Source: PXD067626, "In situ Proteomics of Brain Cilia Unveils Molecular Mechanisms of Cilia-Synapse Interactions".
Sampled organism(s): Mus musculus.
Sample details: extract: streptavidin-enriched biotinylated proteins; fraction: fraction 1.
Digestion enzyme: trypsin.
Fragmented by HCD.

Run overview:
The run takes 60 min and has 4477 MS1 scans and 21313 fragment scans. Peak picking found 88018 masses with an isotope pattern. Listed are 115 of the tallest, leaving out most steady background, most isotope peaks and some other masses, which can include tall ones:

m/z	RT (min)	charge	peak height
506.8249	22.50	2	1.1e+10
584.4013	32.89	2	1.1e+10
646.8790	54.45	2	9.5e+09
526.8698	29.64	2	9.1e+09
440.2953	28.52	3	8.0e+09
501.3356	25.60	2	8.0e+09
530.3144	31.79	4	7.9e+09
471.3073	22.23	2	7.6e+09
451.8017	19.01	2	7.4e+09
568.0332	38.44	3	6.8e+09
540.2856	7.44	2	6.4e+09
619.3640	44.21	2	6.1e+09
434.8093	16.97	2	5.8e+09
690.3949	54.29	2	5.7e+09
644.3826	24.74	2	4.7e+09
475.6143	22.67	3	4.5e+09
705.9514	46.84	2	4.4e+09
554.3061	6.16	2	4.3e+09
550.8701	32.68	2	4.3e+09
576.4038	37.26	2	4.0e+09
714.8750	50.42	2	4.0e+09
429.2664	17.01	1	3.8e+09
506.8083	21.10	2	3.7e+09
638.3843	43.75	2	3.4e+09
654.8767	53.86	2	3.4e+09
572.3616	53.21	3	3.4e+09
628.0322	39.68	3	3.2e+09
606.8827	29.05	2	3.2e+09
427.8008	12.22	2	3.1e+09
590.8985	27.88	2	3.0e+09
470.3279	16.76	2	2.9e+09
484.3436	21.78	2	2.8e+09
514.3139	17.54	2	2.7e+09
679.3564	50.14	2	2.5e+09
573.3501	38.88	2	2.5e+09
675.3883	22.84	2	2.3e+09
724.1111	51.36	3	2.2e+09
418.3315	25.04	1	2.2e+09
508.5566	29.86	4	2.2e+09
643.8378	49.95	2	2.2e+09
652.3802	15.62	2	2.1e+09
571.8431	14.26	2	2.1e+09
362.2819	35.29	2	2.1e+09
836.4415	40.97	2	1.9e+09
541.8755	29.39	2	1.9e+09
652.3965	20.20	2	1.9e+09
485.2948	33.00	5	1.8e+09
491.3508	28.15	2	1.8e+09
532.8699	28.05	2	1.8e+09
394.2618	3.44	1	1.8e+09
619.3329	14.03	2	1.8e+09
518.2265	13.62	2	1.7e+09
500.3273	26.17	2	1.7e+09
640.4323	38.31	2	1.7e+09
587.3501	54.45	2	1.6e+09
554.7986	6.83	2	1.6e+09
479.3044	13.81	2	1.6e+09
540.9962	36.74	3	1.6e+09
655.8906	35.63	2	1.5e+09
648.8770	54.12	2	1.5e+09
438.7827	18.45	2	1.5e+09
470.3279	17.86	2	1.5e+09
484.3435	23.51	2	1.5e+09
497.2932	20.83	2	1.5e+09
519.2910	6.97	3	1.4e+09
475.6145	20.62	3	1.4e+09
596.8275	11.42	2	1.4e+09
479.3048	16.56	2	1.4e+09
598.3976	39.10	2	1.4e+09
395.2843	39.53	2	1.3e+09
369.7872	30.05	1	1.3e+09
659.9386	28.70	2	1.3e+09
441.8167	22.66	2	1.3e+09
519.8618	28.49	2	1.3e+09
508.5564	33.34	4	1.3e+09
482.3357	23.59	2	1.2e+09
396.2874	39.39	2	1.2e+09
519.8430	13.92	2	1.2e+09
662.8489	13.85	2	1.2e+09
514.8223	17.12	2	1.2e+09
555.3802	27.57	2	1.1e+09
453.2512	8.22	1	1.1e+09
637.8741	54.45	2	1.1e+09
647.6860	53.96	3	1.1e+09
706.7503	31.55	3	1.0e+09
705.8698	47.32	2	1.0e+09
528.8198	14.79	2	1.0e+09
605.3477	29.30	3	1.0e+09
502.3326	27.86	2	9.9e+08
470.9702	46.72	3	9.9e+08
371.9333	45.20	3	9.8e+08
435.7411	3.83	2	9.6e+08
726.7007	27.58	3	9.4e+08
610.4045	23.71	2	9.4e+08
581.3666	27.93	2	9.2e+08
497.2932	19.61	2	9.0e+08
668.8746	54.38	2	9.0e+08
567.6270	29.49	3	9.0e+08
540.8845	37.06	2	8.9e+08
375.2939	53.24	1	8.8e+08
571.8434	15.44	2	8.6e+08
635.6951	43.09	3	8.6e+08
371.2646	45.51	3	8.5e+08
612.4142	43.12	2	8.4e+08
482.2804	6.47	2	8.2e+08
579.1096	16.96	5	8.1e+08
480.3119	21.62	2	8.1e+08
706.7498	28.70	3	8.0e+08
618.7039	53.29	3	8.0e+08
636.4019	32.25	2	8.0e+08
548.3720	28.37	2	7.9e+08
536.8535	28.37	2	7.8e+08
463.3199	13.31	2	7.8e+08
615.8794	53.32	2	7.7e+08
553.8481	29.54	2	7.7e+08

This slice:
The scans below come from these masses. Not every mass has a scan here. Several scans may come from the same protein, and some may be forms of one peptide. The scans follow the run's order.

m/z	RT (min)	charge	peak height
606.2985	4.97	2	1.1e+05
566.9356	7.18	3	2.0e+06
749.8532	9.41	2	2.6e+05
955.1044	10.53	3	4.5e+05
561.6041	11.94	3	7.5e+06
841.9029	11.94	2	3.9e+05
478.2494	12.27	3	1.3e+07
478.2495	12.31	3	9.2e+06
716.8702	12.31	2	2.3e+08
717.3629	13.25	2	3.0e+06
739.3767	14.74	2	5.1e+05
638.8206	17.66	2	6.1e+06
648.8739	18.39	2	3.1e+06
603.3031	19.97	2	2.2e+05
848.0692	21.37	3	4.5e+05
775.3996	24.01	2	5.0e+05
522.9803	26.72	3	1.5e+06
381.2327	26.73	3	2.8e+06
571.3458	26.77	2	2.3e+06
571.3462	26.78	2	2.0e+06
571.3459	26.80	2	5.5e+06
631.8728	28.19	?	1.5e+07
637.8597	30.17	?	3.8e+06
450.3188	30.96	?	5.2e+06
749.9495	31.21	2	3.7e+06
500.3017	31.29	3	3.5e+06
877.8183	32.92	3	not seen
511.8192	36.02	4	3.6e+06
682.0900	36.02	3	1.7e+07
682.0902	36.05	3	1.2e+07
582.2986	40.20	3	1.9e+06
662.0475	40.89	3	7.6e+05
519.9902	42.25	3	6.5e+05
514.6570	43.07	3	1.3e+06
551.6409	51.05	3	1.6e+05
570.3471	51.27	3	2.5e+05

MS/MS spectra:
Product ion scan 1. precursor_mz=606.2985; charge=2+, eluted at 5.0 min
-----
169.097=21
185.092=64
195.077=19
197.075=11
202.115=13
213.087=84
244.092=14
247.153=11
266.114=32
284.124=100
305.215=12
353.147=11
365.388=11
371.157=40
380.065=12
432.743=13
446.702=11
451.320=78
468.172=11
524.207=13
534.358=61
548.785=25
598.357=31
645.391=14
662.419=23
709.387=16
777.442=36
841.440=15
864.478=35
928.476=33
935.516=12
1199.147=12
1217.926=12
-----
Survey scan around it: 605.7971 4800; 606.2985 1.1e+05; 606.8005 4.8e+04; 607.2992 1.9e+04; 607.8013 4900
Peak labels: y1 (451.32), y2 (598.36), y4 (841.44), y5 (928.48), y7 2+ (548.79), b2 (213.09), b3 (284.12), b4 (371.16), y2-CH4SO (534.36), y3-CH4SO (662.42), y3-NH3 (709.39), y4-CH4SO (777.44), y5-CH4SO (864.48), y6-CH4SO (935.52), b2-H2O (195.08), b3-H2O (266.11), b4-H2O (353.15), b5-H2O (468.17), a2 (185.09), internal PA (169.10), internal DQ (244.09), whole tag (305.22)
Possible peptides:
1. DPASDQM(ox)K(tmtpro) | 0.99

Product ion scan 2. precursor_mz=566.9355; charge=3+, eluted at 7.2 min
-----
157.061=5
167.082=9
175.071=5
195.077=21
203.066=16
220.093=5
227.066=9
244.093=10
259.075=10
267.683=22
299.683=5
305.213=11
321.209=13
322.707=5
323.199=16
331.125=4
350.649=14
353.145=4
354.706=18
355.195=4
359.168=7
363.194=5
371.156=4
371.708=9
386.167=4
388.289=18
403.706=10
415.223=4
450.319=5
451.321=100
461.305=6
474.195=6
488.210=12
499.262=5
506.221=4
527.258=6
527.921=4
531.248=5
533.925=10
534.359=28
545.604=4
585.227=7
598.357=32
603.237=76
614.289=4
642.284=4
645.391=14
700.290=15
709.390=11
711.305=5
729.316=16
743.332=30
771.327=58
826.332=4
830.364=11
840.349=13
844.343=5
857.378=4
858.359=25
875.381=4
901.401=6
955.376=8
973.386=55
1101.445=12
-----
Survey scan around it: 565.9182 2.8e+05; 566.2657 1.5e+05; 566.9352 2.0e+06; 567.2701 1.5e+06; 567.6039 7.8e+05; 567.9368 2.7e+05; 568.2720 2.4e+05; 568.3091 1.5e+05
Compared with scan 1, this peptide measures about 487.20 Da heavier. Recurring here: scan 1's y1 and y2. Moved by the same mass: scan 1's b2 to 700.29 (b6 here), b3 to 771.33 (b7 here), b4 to 858.36 (b8 here).
Peak labels: y1 (451.32), y2 (598.36), y2 2+ (299.68), b4 (488.21), b5 (603.24), b6 (700.29), b6 2+ (350.65), b7 (771.33), b7 2+ (386.17), b8 (858.36), b9 (973.39), b10 (1101.45), y2-CH4SO (534.36), y2-CH4SO 2+ (267.68), y3-NH3 (709.39), y3-NH3 2+ (355.20), b2-H2O (227.07), b5-H2O (585.23), b8-H2O (840.35), b9-H2O (955.38), a7 (743.33), a8 (830.36), precursor-CH4SO 3+ (545.60), internal DS-CO (175.07), internal DS (203.07), internal DQ (244.09), internal SDQ (331.13), internal DSR (359.17), internal DPAS (371.16), internal DSRD (474.20), whole tag (305.21)
Possible peptides:
1. (ac)-SDSRDPASDQM(ox)K(tmtpro) | 0.99

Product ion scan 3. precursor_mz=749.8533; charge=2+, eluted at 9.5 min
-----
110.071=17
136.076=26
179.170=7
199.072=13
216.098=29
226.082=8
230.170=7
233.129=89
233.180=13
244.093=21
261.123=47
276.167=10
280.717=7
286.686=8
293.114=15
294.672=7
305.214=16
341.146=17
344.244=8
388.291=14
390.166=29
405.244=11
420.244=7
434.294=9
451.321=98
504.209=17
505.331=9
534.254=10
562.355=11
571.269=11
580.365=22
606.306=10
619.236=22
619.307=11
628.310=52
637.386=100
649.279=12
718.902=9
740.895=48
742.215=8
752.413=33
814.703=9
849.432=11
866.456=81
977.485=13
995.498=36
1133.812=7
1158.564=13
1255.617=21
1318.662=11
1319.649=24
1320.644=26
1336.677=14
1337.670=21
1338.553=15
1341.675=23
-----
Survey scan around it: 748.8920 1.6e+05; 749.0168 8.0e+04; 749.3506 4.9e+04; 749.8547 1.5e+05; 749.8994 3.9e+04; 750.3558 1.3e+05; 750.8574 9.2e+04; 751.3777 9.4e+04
Peak labels: y1 (451.32), y2 (580.37), y3 (637.39), y4 (752.41), y5 (866.46), y6 (995.50), y7 (1158.56), y8 (1255.62), y8 2+ (628.31), b2 (244.09), b3 (341.15), b4 (504.21), y1-NH3 (434.29), y2-H2O (562.36), y5-NH3 (849.43), y6-H2O (977.49), y7-NH3 2+ (571.27), y8-H2O 2+ (619.31), b2-H2O (226.08), a2 (216.10), internal PY-CO (233.13), internal PY (261.12), internal YE (293.11), internal EPY (390.17), internal PYEND (619.24), imm Y (136.08), whole tag (305.21)
Possible peptides:
1. NEPYENDGEK(tmtpro) | 0.99

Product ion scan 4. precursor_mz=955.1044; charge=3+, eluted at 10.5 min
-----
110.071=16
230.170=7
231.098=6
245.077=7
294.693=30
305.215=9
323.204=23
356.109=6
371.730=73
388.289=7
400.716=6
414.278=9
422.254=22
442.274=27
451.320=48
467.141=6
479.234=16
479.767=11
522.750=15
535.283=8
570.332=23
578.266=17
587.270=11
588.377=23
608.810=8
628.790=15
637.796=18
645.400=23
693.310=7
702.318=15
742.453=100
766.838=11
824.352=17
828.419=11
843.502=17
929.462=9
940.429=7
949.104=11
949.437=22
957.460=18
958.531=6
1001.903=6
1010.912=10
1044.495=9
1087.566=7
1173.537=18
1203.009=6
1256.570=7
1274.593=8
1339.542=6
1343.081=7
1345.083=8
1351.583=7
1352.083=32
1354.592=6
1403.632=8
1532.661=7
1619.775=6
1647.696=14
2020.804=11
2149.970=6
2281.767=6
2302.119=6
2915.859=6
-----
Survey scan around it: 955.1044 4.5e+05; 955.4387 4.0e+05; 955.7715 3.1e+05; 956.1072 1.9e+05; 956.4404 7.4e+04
Peak labels: y1 (451.32), y2 (588.38), y2 2+ (294.69), y3 (645.40), y3 2+ (323.20), y4 (742.45), y4 2+ (371.73), y5 (843.50), y5 2+ (422.25), y6 (958.53), y6 2+ (479.77), y7 (1087.57), y8 2+ (608.81), b1 (442.27), b2 (570.33), b4 (828.42), b5 (957.46), b5 2+ (479.23), b6 (1044.50), b6 2+ (522.75), b7 (1173.54), b7 2+ (587.27), b8 (1274.59), b8 2+ (637.80), b9 (1403.63), b9 2+ (702.32), b10 (1532.66), b10 2+ (766.84), b11 (1647.70), b11 2+ (824.35), b14 (2020.80), b14 2+ (1010.91), y7-H2O 2+ (535.28), y18-NH3 2+ (1203.01), b5-NH3 (940.43), b7-H2O 2+ (578.27), b8-H2O (1256.57), b8-H2O 2+ (628.79), b9-H2O 2+ (693.31), b14-H2O 2+ (1001.90), a1 (414.28), a5 (929.46), precursor-H2O 3+ (949.10), precursor-NH3 3+ (949.44), internal ET (231.10), internal ED (245.08), imm H (110.07), whole tag (305.22)
Possible peptides:
1. (tmtpro)-HQEEESETEEDEEDTPGHK(tmtpro) | 0.99

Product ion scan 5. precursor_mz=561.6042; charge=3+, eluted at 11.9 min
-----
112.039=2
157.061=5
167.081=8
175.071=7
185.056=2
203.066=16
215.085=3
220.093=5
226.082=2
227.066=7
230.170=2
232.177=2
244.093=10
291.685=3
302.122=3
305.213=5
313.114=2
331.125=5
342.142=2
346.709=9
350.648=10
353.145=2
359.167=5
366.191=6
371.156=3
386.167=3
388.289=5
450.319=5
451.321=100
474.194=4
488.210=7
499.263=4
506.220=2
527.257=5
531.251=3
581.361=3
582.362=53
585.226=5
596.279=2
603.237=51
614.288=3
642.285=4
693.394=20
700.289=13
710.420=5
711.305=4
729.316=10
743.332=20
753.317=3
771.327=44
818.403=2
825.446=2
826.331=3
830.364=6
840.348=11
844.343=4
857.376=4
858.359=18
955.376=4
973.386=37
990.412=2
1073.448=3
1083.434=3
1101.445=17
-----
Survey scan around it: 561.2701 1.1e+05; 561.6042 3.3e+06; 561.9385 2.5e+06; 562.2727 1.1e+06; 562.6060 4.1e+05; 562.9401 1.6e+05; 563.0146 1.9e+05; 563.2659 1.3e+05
Compared with scan 2, the neutral mass is about 15.99 Da lighter. Shared peaks include that scan's b6, b6 2+, b7, b7 2+, b8, b9, b10 and y1. Moved by the same mass, divided by the ion's charge: scan 2's y2 to 582.36, y2 2+ to 291.69.
Peak labels: y1 (451.32), y2 (582.36), y2 2+ (291.69), y3 (710.42), y4 (825.45), b4 (488.21), b5 (603.24), b5 2+ (302.12), b6 (700.29), b6 2+ (350.65), b7 (771.33), b7 2+ (386.17), b8 (858.36), b9 (973.39), b10 (1101.45), y3-NH3 (693.39), b2-H2O (227.07), b5-H2O (585.23), b7-H2O (753.32), b8-H2O (840.35), b9-H2O (955.38), b10-H2O (1083.43), a7 (743.33), a8 (830.36), a10 (1073.45), internal DS-CO (175.07), internal DS-H2O (185.06), internal DS (203.07), internal DQ (244.09), internal SDQ-H2O (313.11), internal SDQ (331.13), internal DSR (359.17), internal DPAS (371.16), internal DSRD (474.19), whole tag (305.21)
Possible peptides:
1. (ac)-SDSRDPASDQMK(tmtpro) | 0.99

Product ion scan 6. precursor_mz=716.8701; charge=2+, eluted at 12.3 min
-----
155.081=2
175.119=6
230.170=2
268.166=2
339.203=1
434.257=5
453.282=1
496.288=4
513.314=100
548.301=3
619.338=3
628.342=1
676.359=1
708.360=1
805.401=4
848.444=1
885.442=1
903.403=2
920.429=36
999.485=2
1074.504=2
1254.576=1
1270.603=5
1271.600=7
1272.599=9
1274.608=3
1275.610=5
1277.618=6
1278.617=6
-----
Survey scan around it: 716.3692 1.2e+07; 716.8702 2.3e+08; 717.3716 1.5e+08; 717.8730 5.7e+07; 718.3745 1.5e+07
Peak labels: y1 (175.12), y5 (513.31), y6 (628.34), y9 (885.44), y10 (999.49), b1 (434.26), b2 (548.30), b3 (619.34), b4 (676.36), b5 (805.40), b6 (920.43), b8 (1074.50), y5-NH3 (496.29), b6-NH3 (903.40), precursor-NH3 2+ (708.36), internal PG (155.08), internal PGL (268.17), internal PGLA (339.20)
Possible peptides:
1. (tmtpro)-ENAGEDPGLAR | 0.99

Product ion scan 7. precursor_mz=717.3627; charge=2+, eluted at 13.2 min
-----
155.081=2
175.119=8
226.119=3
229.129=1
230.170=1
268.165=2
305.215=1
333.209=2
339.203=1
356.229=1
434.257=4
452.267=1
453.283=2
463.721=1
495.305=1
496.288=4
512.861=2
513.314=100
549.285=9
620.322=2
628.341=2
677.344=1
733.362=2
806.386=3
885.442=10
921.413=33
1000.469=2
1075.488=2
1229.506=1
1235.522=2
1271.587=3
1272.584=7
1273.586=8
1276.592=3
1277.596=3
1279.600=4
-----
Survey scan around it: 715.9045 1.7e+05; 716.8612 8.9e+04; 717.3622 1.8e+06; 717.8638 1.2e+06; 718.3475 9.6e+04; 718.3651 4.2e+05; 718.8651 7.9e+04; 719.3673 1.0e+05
Against scan 6, this peptide measures about 0.99 Da heavier. Recurring here: scan 6's b1, y1, y5, y6 and y9. Shifted by that mass: that scan's b2 to 549.29, b3 to 620.32, b4 to 677.34, b5 to 806.39, b6 to 921.41.
Peak labels: y1 (175.12), y5 (513.31), y6 (628.34), y9 (885.44), y10 (1000.47), b1 (434.26), b2 (549.29), b3 (620.32), b4 (677.34), b5 (806.39), b6 (921.41), b8 (1075.49), y2-NH3 (229.13), y5-NH3 (496.29), internal PG (155.08), internal PGL (268.17), internal PGLA (339.20), whole tag (305.22)
Possible peptides:
1. (tmtpro)-EN(deam)AGEDPGLAR | 0.99

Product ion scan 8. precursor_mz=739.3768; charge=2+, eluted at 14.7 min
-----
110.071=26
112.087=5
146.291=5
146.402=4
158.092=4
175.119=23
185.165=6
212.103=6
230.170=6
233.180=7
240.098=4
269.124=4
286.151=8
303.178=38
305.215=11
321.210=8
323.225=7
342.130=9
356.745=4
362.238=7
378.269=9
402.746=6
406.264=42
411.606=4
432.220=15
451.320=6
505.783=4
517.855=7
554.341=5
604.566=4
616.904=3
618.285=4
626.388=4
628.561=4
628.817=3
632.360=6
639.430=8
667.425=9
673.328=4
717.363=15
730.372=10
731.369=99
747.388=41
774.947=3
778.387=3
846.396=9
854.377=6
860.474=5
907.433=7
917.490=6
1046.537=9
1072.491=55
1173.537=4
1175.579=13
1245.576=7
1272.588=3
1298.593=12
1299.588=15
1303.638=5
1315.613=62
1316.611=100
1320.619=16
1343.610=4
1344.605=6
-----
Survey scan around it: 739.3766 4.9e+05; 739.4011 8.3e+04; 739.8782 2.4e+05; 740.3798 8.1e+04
Peak labels: y1 (175.12), y2 (303.18), y3 (432.22), y5 (618.29), y6 (731.37), y7 (846.40), y9 (1072.49), b1 (406.26), b3 (632.36), b4 (747.39), b5 (860.47), b6 (917.49), b7 (1046.54), b8 (1175.58), b9 (1303.64), y1-NH3 (158.09), y2-NH3 (286.15), a1 (378.27), precursor-H2O 2+ (730.37), internal PED (342.13), imm R-NH3 (112.09), whole tag (305.22)
Possible peptides:
1. (tmtpro)-TPEDIGEEQR | 0.99

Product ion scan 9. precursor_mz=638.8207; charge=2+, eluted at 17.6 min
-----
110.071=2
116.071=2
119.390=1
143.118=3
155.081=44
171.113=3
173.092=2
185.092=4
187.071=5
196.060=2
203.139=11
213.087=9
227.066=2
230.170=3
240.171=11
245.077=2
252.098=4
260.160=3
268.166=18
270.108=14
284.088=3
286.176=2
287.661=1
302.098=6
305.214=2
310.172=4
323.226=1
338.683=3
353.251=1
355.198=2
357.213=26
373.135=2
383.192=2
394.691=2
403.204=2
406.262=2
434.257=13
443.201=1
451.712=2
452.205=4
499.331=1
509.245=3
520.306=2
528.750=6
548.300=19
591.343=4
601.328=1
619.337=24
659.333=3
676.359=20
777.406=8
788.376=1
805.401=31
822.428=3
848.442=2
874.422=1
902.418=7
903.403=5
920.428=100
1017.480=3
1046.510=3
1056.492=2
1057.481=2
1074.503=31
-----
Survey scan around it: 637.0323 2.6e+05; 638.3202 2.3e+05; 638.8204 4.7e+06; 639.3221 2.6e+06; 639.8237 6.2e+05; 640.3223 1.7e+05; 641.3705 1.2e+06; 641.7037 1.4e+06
Against scan 6, this peptide measures about 156.10 Da lighter. The peaks in common include that scan's b1, b2, b3, b4, b5, b6 and b8. Moved by the same mass: scan 6's y5 to 357.21 (y4 here).
Peak labels: y2 (203.14), y3 (260.16), y4 (357.21), b1 (434.26), b2 (548.30), b3 (619.34), b4 (676.36), b5 (805.40), b6 (920.43), b7 (1017.48), b8 (1074.50), b3-H2O (601.33), b4-NH3 (659.33), b5-NH3 (788.38), b6-H2O (902.42), b6-NH3 (903.40), b8-H2O (1056.49), b8-NH3 (1057.48), a1 (406.26), a2 (520.31), a3 (591.34), a5 (777.41), a8 (1046.51), internal GL-CO (143.12), internal PG (155.08), internal GL (171.11), internal DP-CO (185.09), internal GE (187.07), internal DP (213.09), internal ED-H2O (227.07), internal ED (245.08), internal PGL (268.17), internal DPG (270.11), internal GED-H2O (284.09), internal GED (302.10), internal AGED (373.14), internal DPGL (383.19), whole tag (305.21)
Possible peptides:
1. (tmtpro)-ENAGEDPGLA | 0.99

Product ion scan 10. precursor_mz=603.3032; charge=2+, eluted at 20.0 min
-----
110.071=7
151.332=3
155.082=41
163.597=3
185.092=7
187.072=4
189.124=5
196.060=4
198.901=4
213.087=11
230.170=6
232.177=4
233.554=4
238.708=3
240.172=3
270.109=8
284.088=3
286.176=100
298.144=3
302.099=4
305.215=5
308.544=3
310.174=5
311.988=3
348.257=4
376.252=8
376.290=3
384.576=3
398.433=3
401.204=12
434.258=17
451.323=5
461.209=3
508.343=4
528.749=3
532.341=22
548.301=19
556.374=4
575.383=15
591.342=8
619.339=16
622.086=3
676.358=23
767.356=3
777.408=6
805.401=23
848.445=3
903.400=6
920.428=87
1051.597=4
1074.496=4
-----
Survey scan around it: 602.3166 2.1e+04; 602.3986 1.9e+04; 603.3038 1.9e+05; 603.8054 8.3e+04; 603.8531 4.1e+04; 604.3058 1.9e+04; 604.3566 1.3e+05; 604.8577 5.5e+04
Relative to scan 9, the neutral mass is about 71.04 Da lighter. Recurring here: that scan's b1, b2, b3, b4, b5, b6 and b8. Shifted by that mass: scan 9's y3 to 189.12 (y2 here), y4 to 286.18 (y3 here).
Peak labels: y2 (189.12), y3 (286.18), y4 (401.20), b1 (434.26), b2 (548.30), b3 (619.34), b4 (676.36), b5 (805.40), b6 (920.43), b8 (1074.50), b6-NH3 (903.40), a3 (591.34), a5 (777.41), internal PG (155.08), internal DP-CO (185.09), internal GE (187.07), internal DP (213.09), internal DPG (270.11), internal GED-H2O (284.09), internal GED (302.10), whole tag (305.22)
Possible peptides:
1. (tmtpro)-ENAGEDPGL | 0.99

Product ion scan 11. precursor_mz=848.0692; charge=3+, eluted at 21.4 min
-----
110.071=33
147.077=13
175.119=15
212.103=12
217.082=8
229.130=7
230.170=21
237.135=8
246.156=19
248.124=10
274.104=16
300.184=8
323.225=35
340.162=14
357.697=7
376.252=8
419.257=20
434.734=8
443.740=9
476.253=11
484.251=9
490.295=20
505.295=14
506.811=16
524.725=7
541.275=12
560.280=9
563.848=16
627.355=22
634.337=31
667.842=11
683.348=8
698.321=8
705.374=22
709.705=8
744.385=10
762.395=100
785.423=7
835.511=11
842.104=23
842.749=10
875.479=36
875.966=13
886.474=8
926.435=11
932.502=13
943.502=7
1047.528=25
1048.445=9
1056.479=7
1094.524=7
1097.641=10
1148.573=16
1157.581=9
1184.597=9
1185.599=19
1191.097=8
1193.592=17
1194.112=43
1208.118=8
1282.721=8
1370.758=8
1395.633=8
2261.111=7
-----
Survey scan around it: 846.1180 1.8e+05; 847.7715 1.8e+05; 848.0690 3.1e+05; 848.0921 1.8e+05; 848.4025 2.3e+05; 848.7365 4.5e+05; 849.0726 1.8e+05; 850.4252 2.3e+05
Peak labels: y1 (147.08), y2 (248.12), y4 (484.25), y5 (541.28), y7 (683.35), y9 (926.44), b1 (376.25), b2 (505.30), b3 (634.34), b4 (705.37), b5 (762.40), b6 (875.48), b7 (932.50), b8 (1047.53), b9 (1148.57), b5-H2O (744.39), internal GDT (274.10), internal PNQ (340.16), imm H (110.07)
Possible peptides:
1. (tmtpro)-AEEAGIGDTPNQEDQAAGHVTQ | 0.99

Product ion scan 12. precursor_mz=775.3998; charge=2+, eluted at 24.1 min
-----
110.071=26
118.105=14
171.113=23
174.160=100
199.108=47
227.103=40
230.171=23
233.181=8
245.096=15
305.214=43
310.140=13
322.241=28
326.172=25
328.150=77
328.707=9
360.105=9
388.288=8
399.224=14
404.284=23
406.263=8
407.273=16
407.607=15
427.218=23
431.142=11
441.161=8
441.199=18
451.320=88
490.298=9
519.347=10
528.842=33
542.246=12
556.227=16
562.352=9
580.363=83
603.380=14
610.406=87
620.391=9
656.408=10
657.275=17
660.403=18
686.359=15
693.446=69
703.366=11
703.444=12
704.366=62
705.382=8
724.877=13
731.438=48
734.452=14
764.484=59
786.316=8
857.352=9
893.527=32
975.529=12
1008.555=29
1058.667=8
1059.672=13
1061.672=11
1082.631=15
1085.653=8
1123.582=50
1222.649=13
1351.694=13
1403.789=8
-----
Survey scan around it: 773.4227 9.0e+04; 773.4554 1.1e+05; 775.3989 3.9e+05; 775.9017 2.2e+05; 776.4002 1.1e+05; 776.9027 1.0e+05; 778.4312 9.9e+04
Peak labels: y1 (451.32), y2 (580.36), y3 (693.45), y4 (764.48), y5 (893.53), y6 (1008.56), y7 (1123.58), y8 (1222.65), y9 (1351.69), y10 2+ (724.88), b2 (199.11), b3 (328.15), b4 (427.22), b5 (542.25), b6 (657.28), b7 (786.32), b8 (857.35), y2-H2O (562.35), b3-H2O (310.14), a2 (171.11), a4 (399.22), internal PE (227.10), internal PEV (326.17), internal DDE (360.11), internal DDEA (431.14), internal PEVD (441.20), internal PEVDD (556.23), whole tag (305.21)
Possible peptides:
1. TPEVDDEALEK(tmtpro) | 0.99

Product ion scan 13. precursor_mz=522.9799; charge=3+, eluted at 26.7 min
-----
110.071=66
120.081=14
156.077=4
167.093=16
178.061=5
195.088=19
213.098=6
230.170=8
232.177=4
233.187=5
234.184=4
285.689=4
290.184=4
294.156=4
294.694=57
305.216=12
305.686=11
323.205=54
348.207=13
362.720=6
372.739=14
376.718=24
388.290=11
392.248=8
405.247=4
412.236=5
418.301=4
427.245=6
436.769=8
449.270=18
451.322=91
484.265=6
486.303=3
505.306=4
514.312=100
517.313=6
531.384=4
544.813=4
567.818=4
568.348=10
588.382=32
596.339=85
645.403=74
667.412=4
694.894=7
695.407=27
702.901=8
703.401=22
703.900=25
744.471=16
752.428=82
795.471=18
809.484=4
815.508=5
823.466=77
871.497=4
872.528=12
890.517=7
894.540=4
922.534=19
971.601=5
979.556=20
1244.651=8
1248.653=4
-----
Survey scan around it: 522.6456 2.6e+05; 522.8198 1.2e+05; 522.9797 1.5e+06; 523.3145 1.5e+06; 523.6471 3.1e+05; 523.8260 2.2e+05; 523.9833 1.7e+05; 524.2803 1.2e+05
Peak labels: y1 (451.32), y2 (588.38), y2 2+ (294.69), y3 (645.40), y3 2+ (323.21), y4 (744.47), y4 2+ (372.74), y5 (815.51), y6 (872.53), y6 2+ (436.77), y7 (971.60), y7 2+ (486.30), b1 (392.25), b2 (449.27), b3 (596.34), b4 (695.41), b5 (752.43), b6 (823.47), b7 (922.53), b8 (979.56), a3 (568.35), a4 (667.41), a6 (795.47), a7 (894.54), internal GH-CO (167.09), internal GH (195.09), internal VGH (294.16), imm H (110.07), imm F (120.08), whole tag (305.22)
Possible peptides:
1. (tmtpro)-SGFVGAVGHK(tmtpro) | 0.99

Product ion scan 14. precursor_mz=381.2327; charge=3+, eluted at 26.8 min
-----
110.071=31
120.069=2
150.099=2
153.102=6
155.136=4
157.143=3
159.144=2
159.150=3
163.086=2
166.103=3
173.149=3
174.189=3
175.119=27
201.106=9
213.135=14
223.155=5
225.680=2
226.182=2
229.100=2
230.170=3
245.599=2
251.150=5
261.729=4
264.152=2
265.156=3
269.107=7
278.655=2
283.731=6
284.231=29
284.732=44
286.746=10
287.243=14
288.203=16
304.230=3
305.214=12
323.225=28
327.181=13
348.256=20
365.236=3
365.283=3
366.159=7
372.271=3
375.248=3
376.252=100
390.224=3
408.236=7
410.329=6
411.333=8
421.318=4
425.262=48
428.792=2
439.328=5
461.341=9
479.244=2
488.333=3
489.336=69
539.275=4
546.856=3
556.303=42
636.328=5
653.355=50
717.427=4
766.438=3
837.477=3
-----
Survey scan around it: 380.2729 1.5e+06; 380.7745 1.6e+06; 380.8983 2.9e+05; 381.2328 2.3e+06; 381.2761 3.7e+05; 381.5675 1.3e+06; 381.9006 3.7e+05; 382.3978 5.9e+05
Peak labels: y1 (175.12), y2 (288.20), y3 (425.26), y3 2+ (213.14), y4 (556.30), y4 2+ (278.66), y5 (653.36), y5 2+ (327.18), y6 (766.44), b1 (376.25), b2 (489.34), b4 (717.43), y3-NH3 (408.24), y4-NH3 (539.28), y5-NH3 (636.33), a1 (348.26), a2 (461.34), internal PM-CO (201.11), internal HI-CO (223.16), internal PM (229.10), internal HI (251.15), internal MH (269.11), internal PMH (366.16), internal LPMH (479.24), imm H (110.07), whole tag (305.21)
Possible peptides:
1. (tmtpro)-ALPMHIR | 0.99

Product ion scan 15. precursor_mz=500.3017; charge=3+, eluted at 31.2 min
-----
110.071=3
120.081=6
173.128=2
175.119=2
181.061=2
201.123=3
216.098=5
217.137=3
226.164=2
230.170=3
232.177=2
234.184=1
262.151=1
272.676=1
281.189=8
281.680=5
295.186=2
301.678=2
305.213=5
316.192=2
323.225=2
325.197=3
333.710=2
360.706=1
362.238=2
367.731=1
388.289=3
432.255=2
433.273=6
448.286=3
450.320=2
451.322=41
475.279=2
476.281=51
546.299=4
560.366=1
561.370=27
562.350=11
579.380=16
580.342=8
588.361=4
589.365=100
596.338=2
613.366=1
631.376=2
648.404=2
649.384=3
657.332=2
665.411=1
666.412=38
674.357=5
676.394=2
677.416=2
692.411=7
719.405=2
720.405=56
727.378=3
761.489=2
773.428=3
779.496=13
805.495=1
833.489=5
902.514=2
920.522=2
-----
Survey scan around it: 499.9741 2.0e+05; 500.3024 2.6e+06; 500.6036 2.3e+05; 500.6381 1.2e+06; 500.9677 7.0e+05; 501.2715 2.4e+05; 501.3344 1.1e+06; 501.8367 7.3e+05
Peak labels: y1 (451.32), y1 2+ (226.16), y2 (579.38), y3 (666.41), y3 2+ (333.71), y4 (779.50), b1 (362.24), b2 (476.28), b3 (589.37), b4 (720.41), b5 (833.49), b6 (920.52), y2-NH3 (562.35), y2-NH3 2+ (281.68), y3-H2O (648.40), y3-NH3 (649.38), y3-NH3 2+ (325.20), y4-H2O (761.49), b6-H2O (902.51), a2 (448.29), a3 (561.37), a4 (692.41), a5 (805.50), internal LS-CO (173.13), internal LS (201.12), internal SQ (216.10), whole tag (305.21)
Possible peptides:
1. (tmtpro)-GNIMLSQK(tmtpro) | 0.99

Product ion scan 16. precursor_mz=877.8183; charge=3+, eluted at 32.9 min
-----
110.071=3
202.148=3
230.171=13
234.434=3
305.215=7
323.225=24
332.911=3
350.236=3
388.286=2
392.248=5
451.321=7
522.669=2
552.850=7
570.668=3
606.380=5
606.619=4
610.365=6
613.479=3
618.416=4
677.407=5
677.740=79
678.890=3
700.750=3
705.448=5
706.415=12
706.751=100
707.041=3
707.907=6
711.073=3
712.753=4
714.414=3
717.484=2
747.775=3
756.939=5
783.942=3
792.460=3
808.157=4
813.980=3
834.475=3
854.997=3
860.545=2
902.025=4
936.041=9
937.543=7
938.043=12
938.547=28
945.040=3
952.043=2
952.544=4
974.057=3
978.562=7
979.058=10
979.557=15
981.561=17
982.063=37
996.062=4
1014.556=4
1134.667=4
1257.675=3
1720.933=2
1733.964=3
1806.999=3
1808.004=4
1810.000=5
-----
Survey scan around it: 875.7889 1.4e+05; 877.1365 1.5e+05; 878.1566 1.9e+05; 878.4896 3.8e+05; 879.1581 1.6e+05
Peak labels: none made
Possible peptides: no confident match

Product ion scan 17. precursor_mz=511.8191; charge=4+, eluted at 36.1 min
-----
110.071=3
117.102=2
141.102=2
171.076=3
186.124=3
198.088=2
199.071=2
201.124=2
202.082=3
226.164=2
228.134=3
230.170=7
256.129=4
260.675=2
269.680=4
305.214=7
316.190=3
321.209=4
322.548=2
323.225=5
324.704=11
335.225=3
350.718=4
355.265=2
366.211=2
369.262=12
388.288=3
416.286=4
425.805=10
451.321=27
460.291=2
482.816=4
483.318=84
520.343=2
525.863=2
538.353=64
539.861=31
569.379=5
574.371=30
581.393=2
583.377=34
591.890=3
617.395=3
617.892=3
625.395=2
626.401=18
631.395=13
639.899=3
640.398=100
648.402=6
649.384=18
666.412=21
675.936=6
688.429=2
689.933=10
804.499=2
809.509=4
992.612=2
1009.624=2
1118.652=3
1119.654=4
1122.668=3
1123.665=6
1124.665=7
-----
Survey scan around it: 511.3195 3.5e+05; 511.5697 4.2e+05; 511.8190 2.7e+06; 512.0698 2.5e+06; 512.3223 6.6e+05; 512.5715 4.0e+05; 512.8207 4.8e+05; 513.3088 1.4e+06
Peak labels: y1 (451.32), y1 2+ (226.16), y2 (538.35), y2 2+ (269.68), y3 (666.41), b1 2+ (369.26), b2 2+ (425.81), b3 2+ (483.32), b4 2+ (539.86), b5 2+ (583.38), b6 2+ (640.40), b7 2+ (689.93), y2-H2O (520.34), y2-H2O 2+ (260.68), y3-H2O (648.40), y3-NH3 (649.38), y3-H2O 2+ (324.70), b5-H2O 2+ (574.37), b6-H2O 2+ (631.40), internal LS (201.12), internal SN (202.08), internal VQ (228.13), whole tag (305.21)
Possible peptides:
1. (tmtpro)-K(tmtpro)LDLSNVQSK(tmtpro) | 0.99

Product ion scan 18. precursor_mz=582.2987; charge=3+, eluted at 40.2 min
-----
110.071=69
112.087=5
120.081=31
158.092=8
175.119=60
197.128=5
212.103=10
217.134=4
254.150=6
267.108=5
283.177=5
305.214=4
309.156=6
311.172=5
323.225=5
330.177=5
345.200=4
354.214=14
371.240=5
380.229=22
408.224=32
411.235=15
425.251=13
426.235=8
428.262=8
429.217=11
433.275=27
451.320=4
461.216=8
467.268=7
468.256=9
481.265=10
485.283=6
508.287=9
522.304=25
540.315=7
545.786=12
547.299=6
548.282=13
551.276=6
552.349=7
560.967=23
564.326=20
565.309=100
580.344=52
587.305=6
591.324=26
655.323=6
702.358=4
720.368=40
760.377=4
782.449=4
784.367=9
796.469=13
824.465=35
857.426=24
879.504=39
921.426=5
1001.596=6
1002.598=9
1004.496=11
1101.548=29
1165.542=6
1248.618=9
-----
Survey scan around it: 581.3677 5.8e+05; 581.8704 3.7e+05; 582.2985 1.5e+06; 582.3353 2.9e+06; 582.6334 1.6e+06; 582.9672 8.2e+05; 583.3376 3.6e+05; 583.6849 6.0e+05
Peak labels: y1 (175.12), y4 (508.29), y5 (655.32), y6 (784.37), y7 (921.43), y7 2+ (461.22), y9 (1165.54), b1 (433.28), b2 (580.34), b4 (824.47), b5 2+ (481.27), b6 2+ (545.79), y1-NH3 (158.09), y5-CH4SO (591.32), y6-CH4SO (720.37), y7-CH4SO (857.43), y7-CH4SO 2+ (429.22), y8-CH4SO (1004.50), y9-CH4SO (1101.55), y10-CH4SO (1248.62), a2 (552.35), a4 (796.47), precursor-CH4SO 3+ (560.97), imm H (110.07), imm R-NH3 (112.09), imm F (120.08), whole tag (305.21)
Possible peptides:
1. (tmtpro)-QFPFHEM(ox)FVSR | 0.99

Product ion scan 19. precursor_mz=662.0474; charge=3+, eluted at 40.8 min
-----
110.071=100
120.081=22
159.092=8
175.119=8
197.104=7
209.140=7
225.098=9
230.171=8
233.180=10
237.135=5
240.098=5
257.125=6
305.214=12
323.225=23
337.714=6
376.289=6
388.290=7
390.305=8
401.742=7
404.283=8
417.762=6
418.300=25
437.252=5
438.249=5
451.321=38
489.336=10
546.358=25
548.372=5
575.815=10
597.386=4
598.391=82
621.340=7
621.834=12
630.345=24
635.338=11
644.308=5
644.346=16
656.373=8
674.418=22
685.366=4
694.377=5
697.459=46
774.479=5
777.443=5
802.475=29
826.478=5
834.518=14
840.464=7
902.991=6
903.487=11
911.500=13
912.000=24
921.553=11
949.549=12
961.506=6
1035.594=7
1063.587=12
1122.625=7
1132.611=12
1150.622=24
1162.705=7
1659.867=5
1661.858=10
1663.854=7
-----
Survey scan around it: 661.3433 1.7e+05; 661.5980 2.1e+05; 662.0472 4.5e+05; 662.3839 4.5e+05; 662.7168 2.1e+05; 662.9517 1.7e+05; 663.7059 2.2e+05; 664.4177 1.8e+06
Peak labels: y1 (451.32), y2 (598.39), y3 (697.46), y4 (834.52), y4 2+ (417.76), y5 (921.55), y6 (1035.59), b1 (418.30), b2 (546.36), b3 (674.42), b4 (802.48), b5 (949.55), b6 (1063.59), b7 (1150.62), b8 2+ (644.35), b7-H2O (1132.61), b8-H2O 2+ (635.34), b9-NH3 2+ (685.37), a1 (390.31), a4 (774.48), a7 (1122.63), precursor-NH3 3+ (656.37), internal SH-CO (197.10), internal HV-CO (209.14), internal SH (225.10), internal HV (237.14), internal QQ (257.13), imm H (110.07), imm F (120.08), whole tag (305.21)
Possible peptides:
1. (tmtpro)-LQQQFNSHVFK(tmtpro) | 0.99

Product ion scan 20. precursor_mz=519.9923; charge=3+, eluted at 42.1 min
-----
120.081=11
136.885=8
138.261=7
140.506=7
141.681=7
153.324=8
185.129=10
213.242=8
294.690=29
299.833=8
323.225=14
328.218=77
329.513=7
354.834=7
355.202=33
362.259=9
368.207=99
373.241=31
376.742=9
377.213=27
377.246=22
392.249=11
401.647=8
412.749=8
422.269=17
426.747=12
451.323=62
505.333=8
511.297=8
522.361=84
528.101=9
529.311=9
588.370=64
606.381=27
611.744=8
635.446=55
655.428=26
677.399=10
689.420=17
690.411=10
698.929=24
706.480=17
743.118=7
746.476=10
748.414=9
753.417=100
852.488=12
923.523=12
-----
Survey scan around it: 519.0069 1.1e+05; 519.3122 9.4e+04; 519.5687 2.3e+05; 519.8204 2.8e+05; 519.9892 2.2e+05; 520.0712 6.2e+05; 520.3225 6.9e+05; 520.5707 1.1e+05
Peak labels: y1 (451.32), y2 (522.36), y3 (635.45), y4 (706.48), b1 (392.25), b2 (505.33), b3 (606.38), b4 (753.42), b5 (852.49), b6 (923.52), b3-H2O (588.37), b4-CH4SO (689.42), internal AL (185.13)
Possible peptides:
1. (tmtpro)-SLTM(ox)VALAK(tmtpro) | 0.90

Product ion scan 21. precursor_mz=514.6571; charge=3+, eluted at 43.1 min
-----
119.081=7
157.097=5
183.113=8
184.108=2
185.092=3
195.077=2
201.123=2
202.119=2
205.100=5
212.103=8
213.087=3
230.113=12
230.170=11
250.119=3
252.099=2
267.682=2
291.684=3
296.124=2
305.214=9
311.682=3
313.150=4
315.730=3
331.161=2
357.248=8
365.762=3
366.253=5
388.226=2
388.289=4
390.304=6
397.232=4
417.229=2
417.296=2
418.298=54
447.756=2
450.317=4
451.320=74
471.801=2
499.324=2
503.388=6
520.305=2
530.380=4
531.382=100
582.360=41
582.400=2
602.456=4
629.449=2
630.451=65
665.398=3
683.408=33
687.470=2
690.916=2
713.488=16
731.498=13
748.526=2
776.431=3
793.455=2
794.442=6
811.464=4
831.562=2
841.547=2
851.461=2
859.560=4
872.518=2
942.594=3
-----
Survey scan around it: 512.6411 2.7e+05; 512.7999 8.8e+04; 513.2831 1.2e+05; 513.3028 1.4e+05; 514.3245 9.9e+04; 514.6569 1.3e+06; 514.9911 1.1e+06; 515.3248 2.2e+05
Peak labels: y1 (451.32), y2 (582.36), y2 2+ (291.68), y3 (683.41), y4 (811.46), b1 (418.30), b2 (531.38), b3 (630.45), b4 (731.50), b5 (859.56), y3-H2O (665.40), y4-H2O (793.46), y4-NH3 (794.44), y4-H2O 2+ (397.23), y5-H2O 2+ (447.76), b4-H2O (713.49), b5-H2O (841.55), b6-H2O (942.59), a1 (390.30), a2 (503.39), a3 (602.46), a5 (831.56), internal VT-H2O (183.11), internal VT (201.12), internal TQ-CO (202.12), internal TQ-H2O (212.10), internal TQ (230.11), internal TQT-H2O (313.15), internal TQT (331.16), whole tag (305.21)
Possible peptides:
1. (tmtpro)-LIVTQTMK(tmtpro) | 0.99

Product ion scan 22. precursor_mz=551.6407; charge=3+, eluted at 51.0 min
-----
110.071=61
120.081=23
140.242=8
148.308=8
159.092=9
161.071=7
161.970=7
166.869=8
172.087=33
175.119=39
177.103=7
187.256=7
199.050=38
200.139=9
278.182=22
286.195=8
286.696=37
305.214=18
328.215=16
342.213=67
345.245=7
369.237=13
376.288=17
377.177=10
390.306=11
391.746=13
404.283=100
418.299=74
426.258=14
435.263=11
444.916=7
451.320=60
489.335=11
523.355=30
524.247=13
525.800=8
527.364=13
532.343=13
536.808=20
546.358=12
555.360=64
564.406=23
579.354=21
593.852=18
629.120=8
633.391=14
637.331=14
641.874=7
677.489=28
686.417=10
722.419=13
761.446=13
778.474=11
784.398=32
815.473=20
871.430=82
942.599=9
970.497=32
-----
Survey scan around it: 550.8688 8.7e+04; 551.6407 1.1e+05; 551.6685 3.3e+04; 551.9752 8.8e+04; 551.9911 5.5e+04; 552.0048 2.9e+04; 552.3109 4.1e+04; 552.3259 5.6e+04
Peak labels: y1 (175.12), y3 (377.18), y4 (524.25), y5 (637.33), y6 (784.40), y7 (871.43), y8 (970.50), b1 (418.30), b2 (555.36), b2 2+ (278.18), b3 2+ (342.21), b4 2+ (391.75), b5 2+ (435.26), b5-H2O 2+ (426.26), a1 (390.31), a2 (527.36), imm H (110.07), imm F (120.08), whole tag (305.21)
Possible peptides:
1. (tmtpro)-LHQVSFLFSDR | 0.99

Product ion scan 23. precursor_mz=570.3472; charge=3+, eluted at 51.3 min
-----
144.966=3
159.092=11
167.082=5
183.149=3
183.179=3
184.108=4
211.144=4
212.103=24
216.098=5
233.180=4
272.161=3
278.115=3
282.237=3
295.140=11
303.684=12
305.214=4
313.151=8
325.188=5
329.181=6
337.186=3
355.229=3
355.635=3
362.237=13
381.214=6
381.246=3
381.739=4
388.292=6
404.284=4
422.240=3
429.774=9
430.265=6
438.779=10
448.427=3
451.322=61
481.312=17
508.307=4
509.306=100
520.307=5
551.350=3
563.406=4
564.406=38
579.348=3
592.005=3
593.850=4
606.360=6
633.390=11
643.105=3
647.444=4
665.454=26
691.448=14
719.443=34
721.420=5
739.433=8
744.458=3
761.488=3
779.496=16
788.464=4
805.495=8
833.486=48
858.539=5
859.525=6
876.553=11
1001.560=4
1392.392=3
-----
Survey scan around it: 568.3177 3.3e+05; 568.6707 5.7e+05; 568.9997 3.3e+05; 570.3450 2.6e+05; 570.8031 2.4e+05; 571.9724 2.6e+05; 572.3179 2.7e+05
Peak labels: y1 (451.32), y2 (564.41), y3 (665.45), y4 (779.50), y5 (876.55), y5 2+ (438.78), b1 (362.24), b2 (509.31), b3 (606.36), b4 (719.44), b5 (833.49), y3-H2O (647.44), y4-H2O (761.49), y4-H2O 2+ (381.25), y4-NH3 2+ (381.74), y5-H2O (858.54), y5-NH3 (859.53), y5-H2O 2+ (429.77), y5-NH3 2+ (430.27), a2 (481.31), a4 (691.45), a5 (805.50), internal PI-CO (183.15), internal NP-CO (184.11), internal PI (211.14), internal NP (212.10), internal NT (216.10), internal PNT-H2O (295.14), internal PNT (313.15), internal PIN (325.19), internal NTL (329.18), internal PINP (422.24), whole tag (305.21)
Possible peptides:
1. (tmtpro)-GFPINPNTLK(tmtpro) | 0.99

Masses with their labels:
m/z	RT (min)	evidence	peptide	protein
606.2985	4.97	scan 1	DPASDQM(ox)K(tmtpro)	Cat
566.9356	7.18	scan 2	(ac)-SDSRDPASDQM(ox)K(tmtpro)	Cat
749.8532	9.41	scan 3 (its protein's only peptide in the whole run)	NEPYENDGEK(tmtpro)	Pitpnb (rests on one peptide)
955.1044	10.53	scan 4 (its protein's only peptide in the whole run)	(tmtpro)-HQEEESETEEDEEDTPGHK(tmtpro)	FLG2 of Homo sapiens, a contaminant (rests on one peptide)
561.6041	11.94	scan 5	(ac)-SDSRDPASDQMK(tmtpro)	Cat
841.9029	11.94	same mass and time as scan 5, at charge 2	(ac)-SDSRDPASDQMK(tmtpro)	Cat
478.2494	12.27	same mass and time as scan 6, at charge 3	(tmtpro)-ENAGEDPGLAR	DCD of Homo sapiens, a contaminant
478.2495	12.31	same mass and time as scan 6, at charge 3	(tmtpro)-ENAGEDPGLAR	DCD of Homo sapiens, a contaminant
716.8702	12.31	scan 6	(tmtpro)-ENAGEDPGLAR	DCD of Homo sapiens, a contaminant
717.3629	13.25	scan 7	(tmtpro)-EN(deam)AGEDPGLAR	DCD of Homo sapiens, a contaminant
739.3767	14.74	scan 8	(tmtpro)-TPEDIGEEQR	Phldb2
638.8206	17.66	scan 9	(tmtpro)-ENAGEDPGLA	DCD of Homo sapiens, a contaminant
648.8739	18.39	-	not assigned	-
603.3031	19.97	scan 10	(tmtpro)-ENAGEDPGL	DCD of Homo sapiens, a contaminant
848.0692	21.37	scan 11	(tmtpro)-AEEAGIGDTPNQEDQAAGHVTQ	Mapt
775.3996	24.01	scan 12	TPEVDDEALEK(tmtpro)	LGB of Bos taurus, a contaminant
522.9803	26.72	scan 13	(tmtpro)-SGFVGAVGHK(tmtpro)	Hsd17b4
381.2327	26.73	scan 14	(tmtpro)-ALPMHIR	LGB of Bos taurus, a contaminant
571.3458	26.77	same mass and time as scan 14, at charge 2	(tmtpro)-ALPMHIR	LGB of Bos taurus, a contaminant
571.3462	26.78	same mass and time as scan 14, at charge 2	(tmtpro)-ALPMHIR	LGB of Bos taurus, a contaminant
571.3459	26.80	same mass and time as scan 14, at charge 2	(tmtpro)-ALPMHIR	LGB of Bos taurus, a contaminant
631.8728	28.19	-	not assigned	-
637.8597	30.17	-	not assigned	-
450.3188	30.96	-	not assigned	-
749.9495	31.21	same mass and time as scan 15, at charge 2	(tmtpro)-GNIMLSQK(tmtpro)	Hsd17b4
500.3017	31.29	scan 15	(tmtpro)-GNIMLSQK(tmtpro)	Hsd17b4
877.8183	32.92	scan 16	not assigned	-
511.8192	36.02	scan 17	(tmtpro)-K(tmtpro)LDLSNVQSK(tmtpro)	Mapt
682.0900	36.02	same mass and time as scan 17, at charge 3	(tmtpro)-K(tmtpro)LDLSNVQSK(tmtpro)	Mapt
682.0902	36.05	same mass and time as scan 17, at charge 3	(tmtpro)-K(tmtpro)LDLSNVQSK(tmtpro)	Mapt
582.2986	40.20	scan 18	(tmtpro)-QFPFHEM(ox)FVSR	Tbc1d10a
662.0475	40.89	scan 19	(tmtpro)-LQQQFNSHVFK(tmtpro)	Myo5b
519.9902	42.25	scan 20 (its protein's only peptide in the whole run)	(tmtpro)-SLTM(ox)VALAK(tmtpro)	Lactb (rests on one peptide)
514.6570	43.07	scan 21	(tmtpro)-LIVTQTMK(tmtpro)	LGB of Bos taurus, a contaminant
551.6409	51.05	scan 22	(tmtpro)-LHQVSFLFSDR	Cat
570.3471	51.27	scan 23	(tmtpro)-GFPINPNTLK(tmtpro)	Phldb2

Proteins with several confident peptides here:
- Scans 1, 2, 5 and 22: 3 peptides of Catalase (Cat, P24270). These scans cover residues 2-13 and 193-203 of its 527 residues.
- Scans 6, 7, 9 and 10: 3 peptides of Dermcidin (DCD, P81605, Homo sapiens), a common contaminant. These scans cover residues 43-53 of its 110 residues.
- Scans 8 and 23: 2 peptides of Pleckstrin homology-like domain family B member 2 (Phldb2, Q8K1N2). These scans cover residues 570-579 and 815-824 of its 1249 residues.
- Scans 11 and 17: 2 peptides of Microtubule-associated protein tau (Mapt, P10637). These scans cover residues 92-113 and 573-582 of its 733 residues.
- Scans 12, 14 and 21: 3 peptides of Beta-lactoglobulin (LGB, P02754, Bos taurus), a common contaminant. These scans cover residues 17-24, 141-151 and 158-164 of its 178 residues.
- Scans 13 and 15: 2 peptides of Peroxisomal multifunctional enzyme type 2 (Hsd17b4, P51660). These scans cover residues 321-330 and 717-724 of its 735 residues.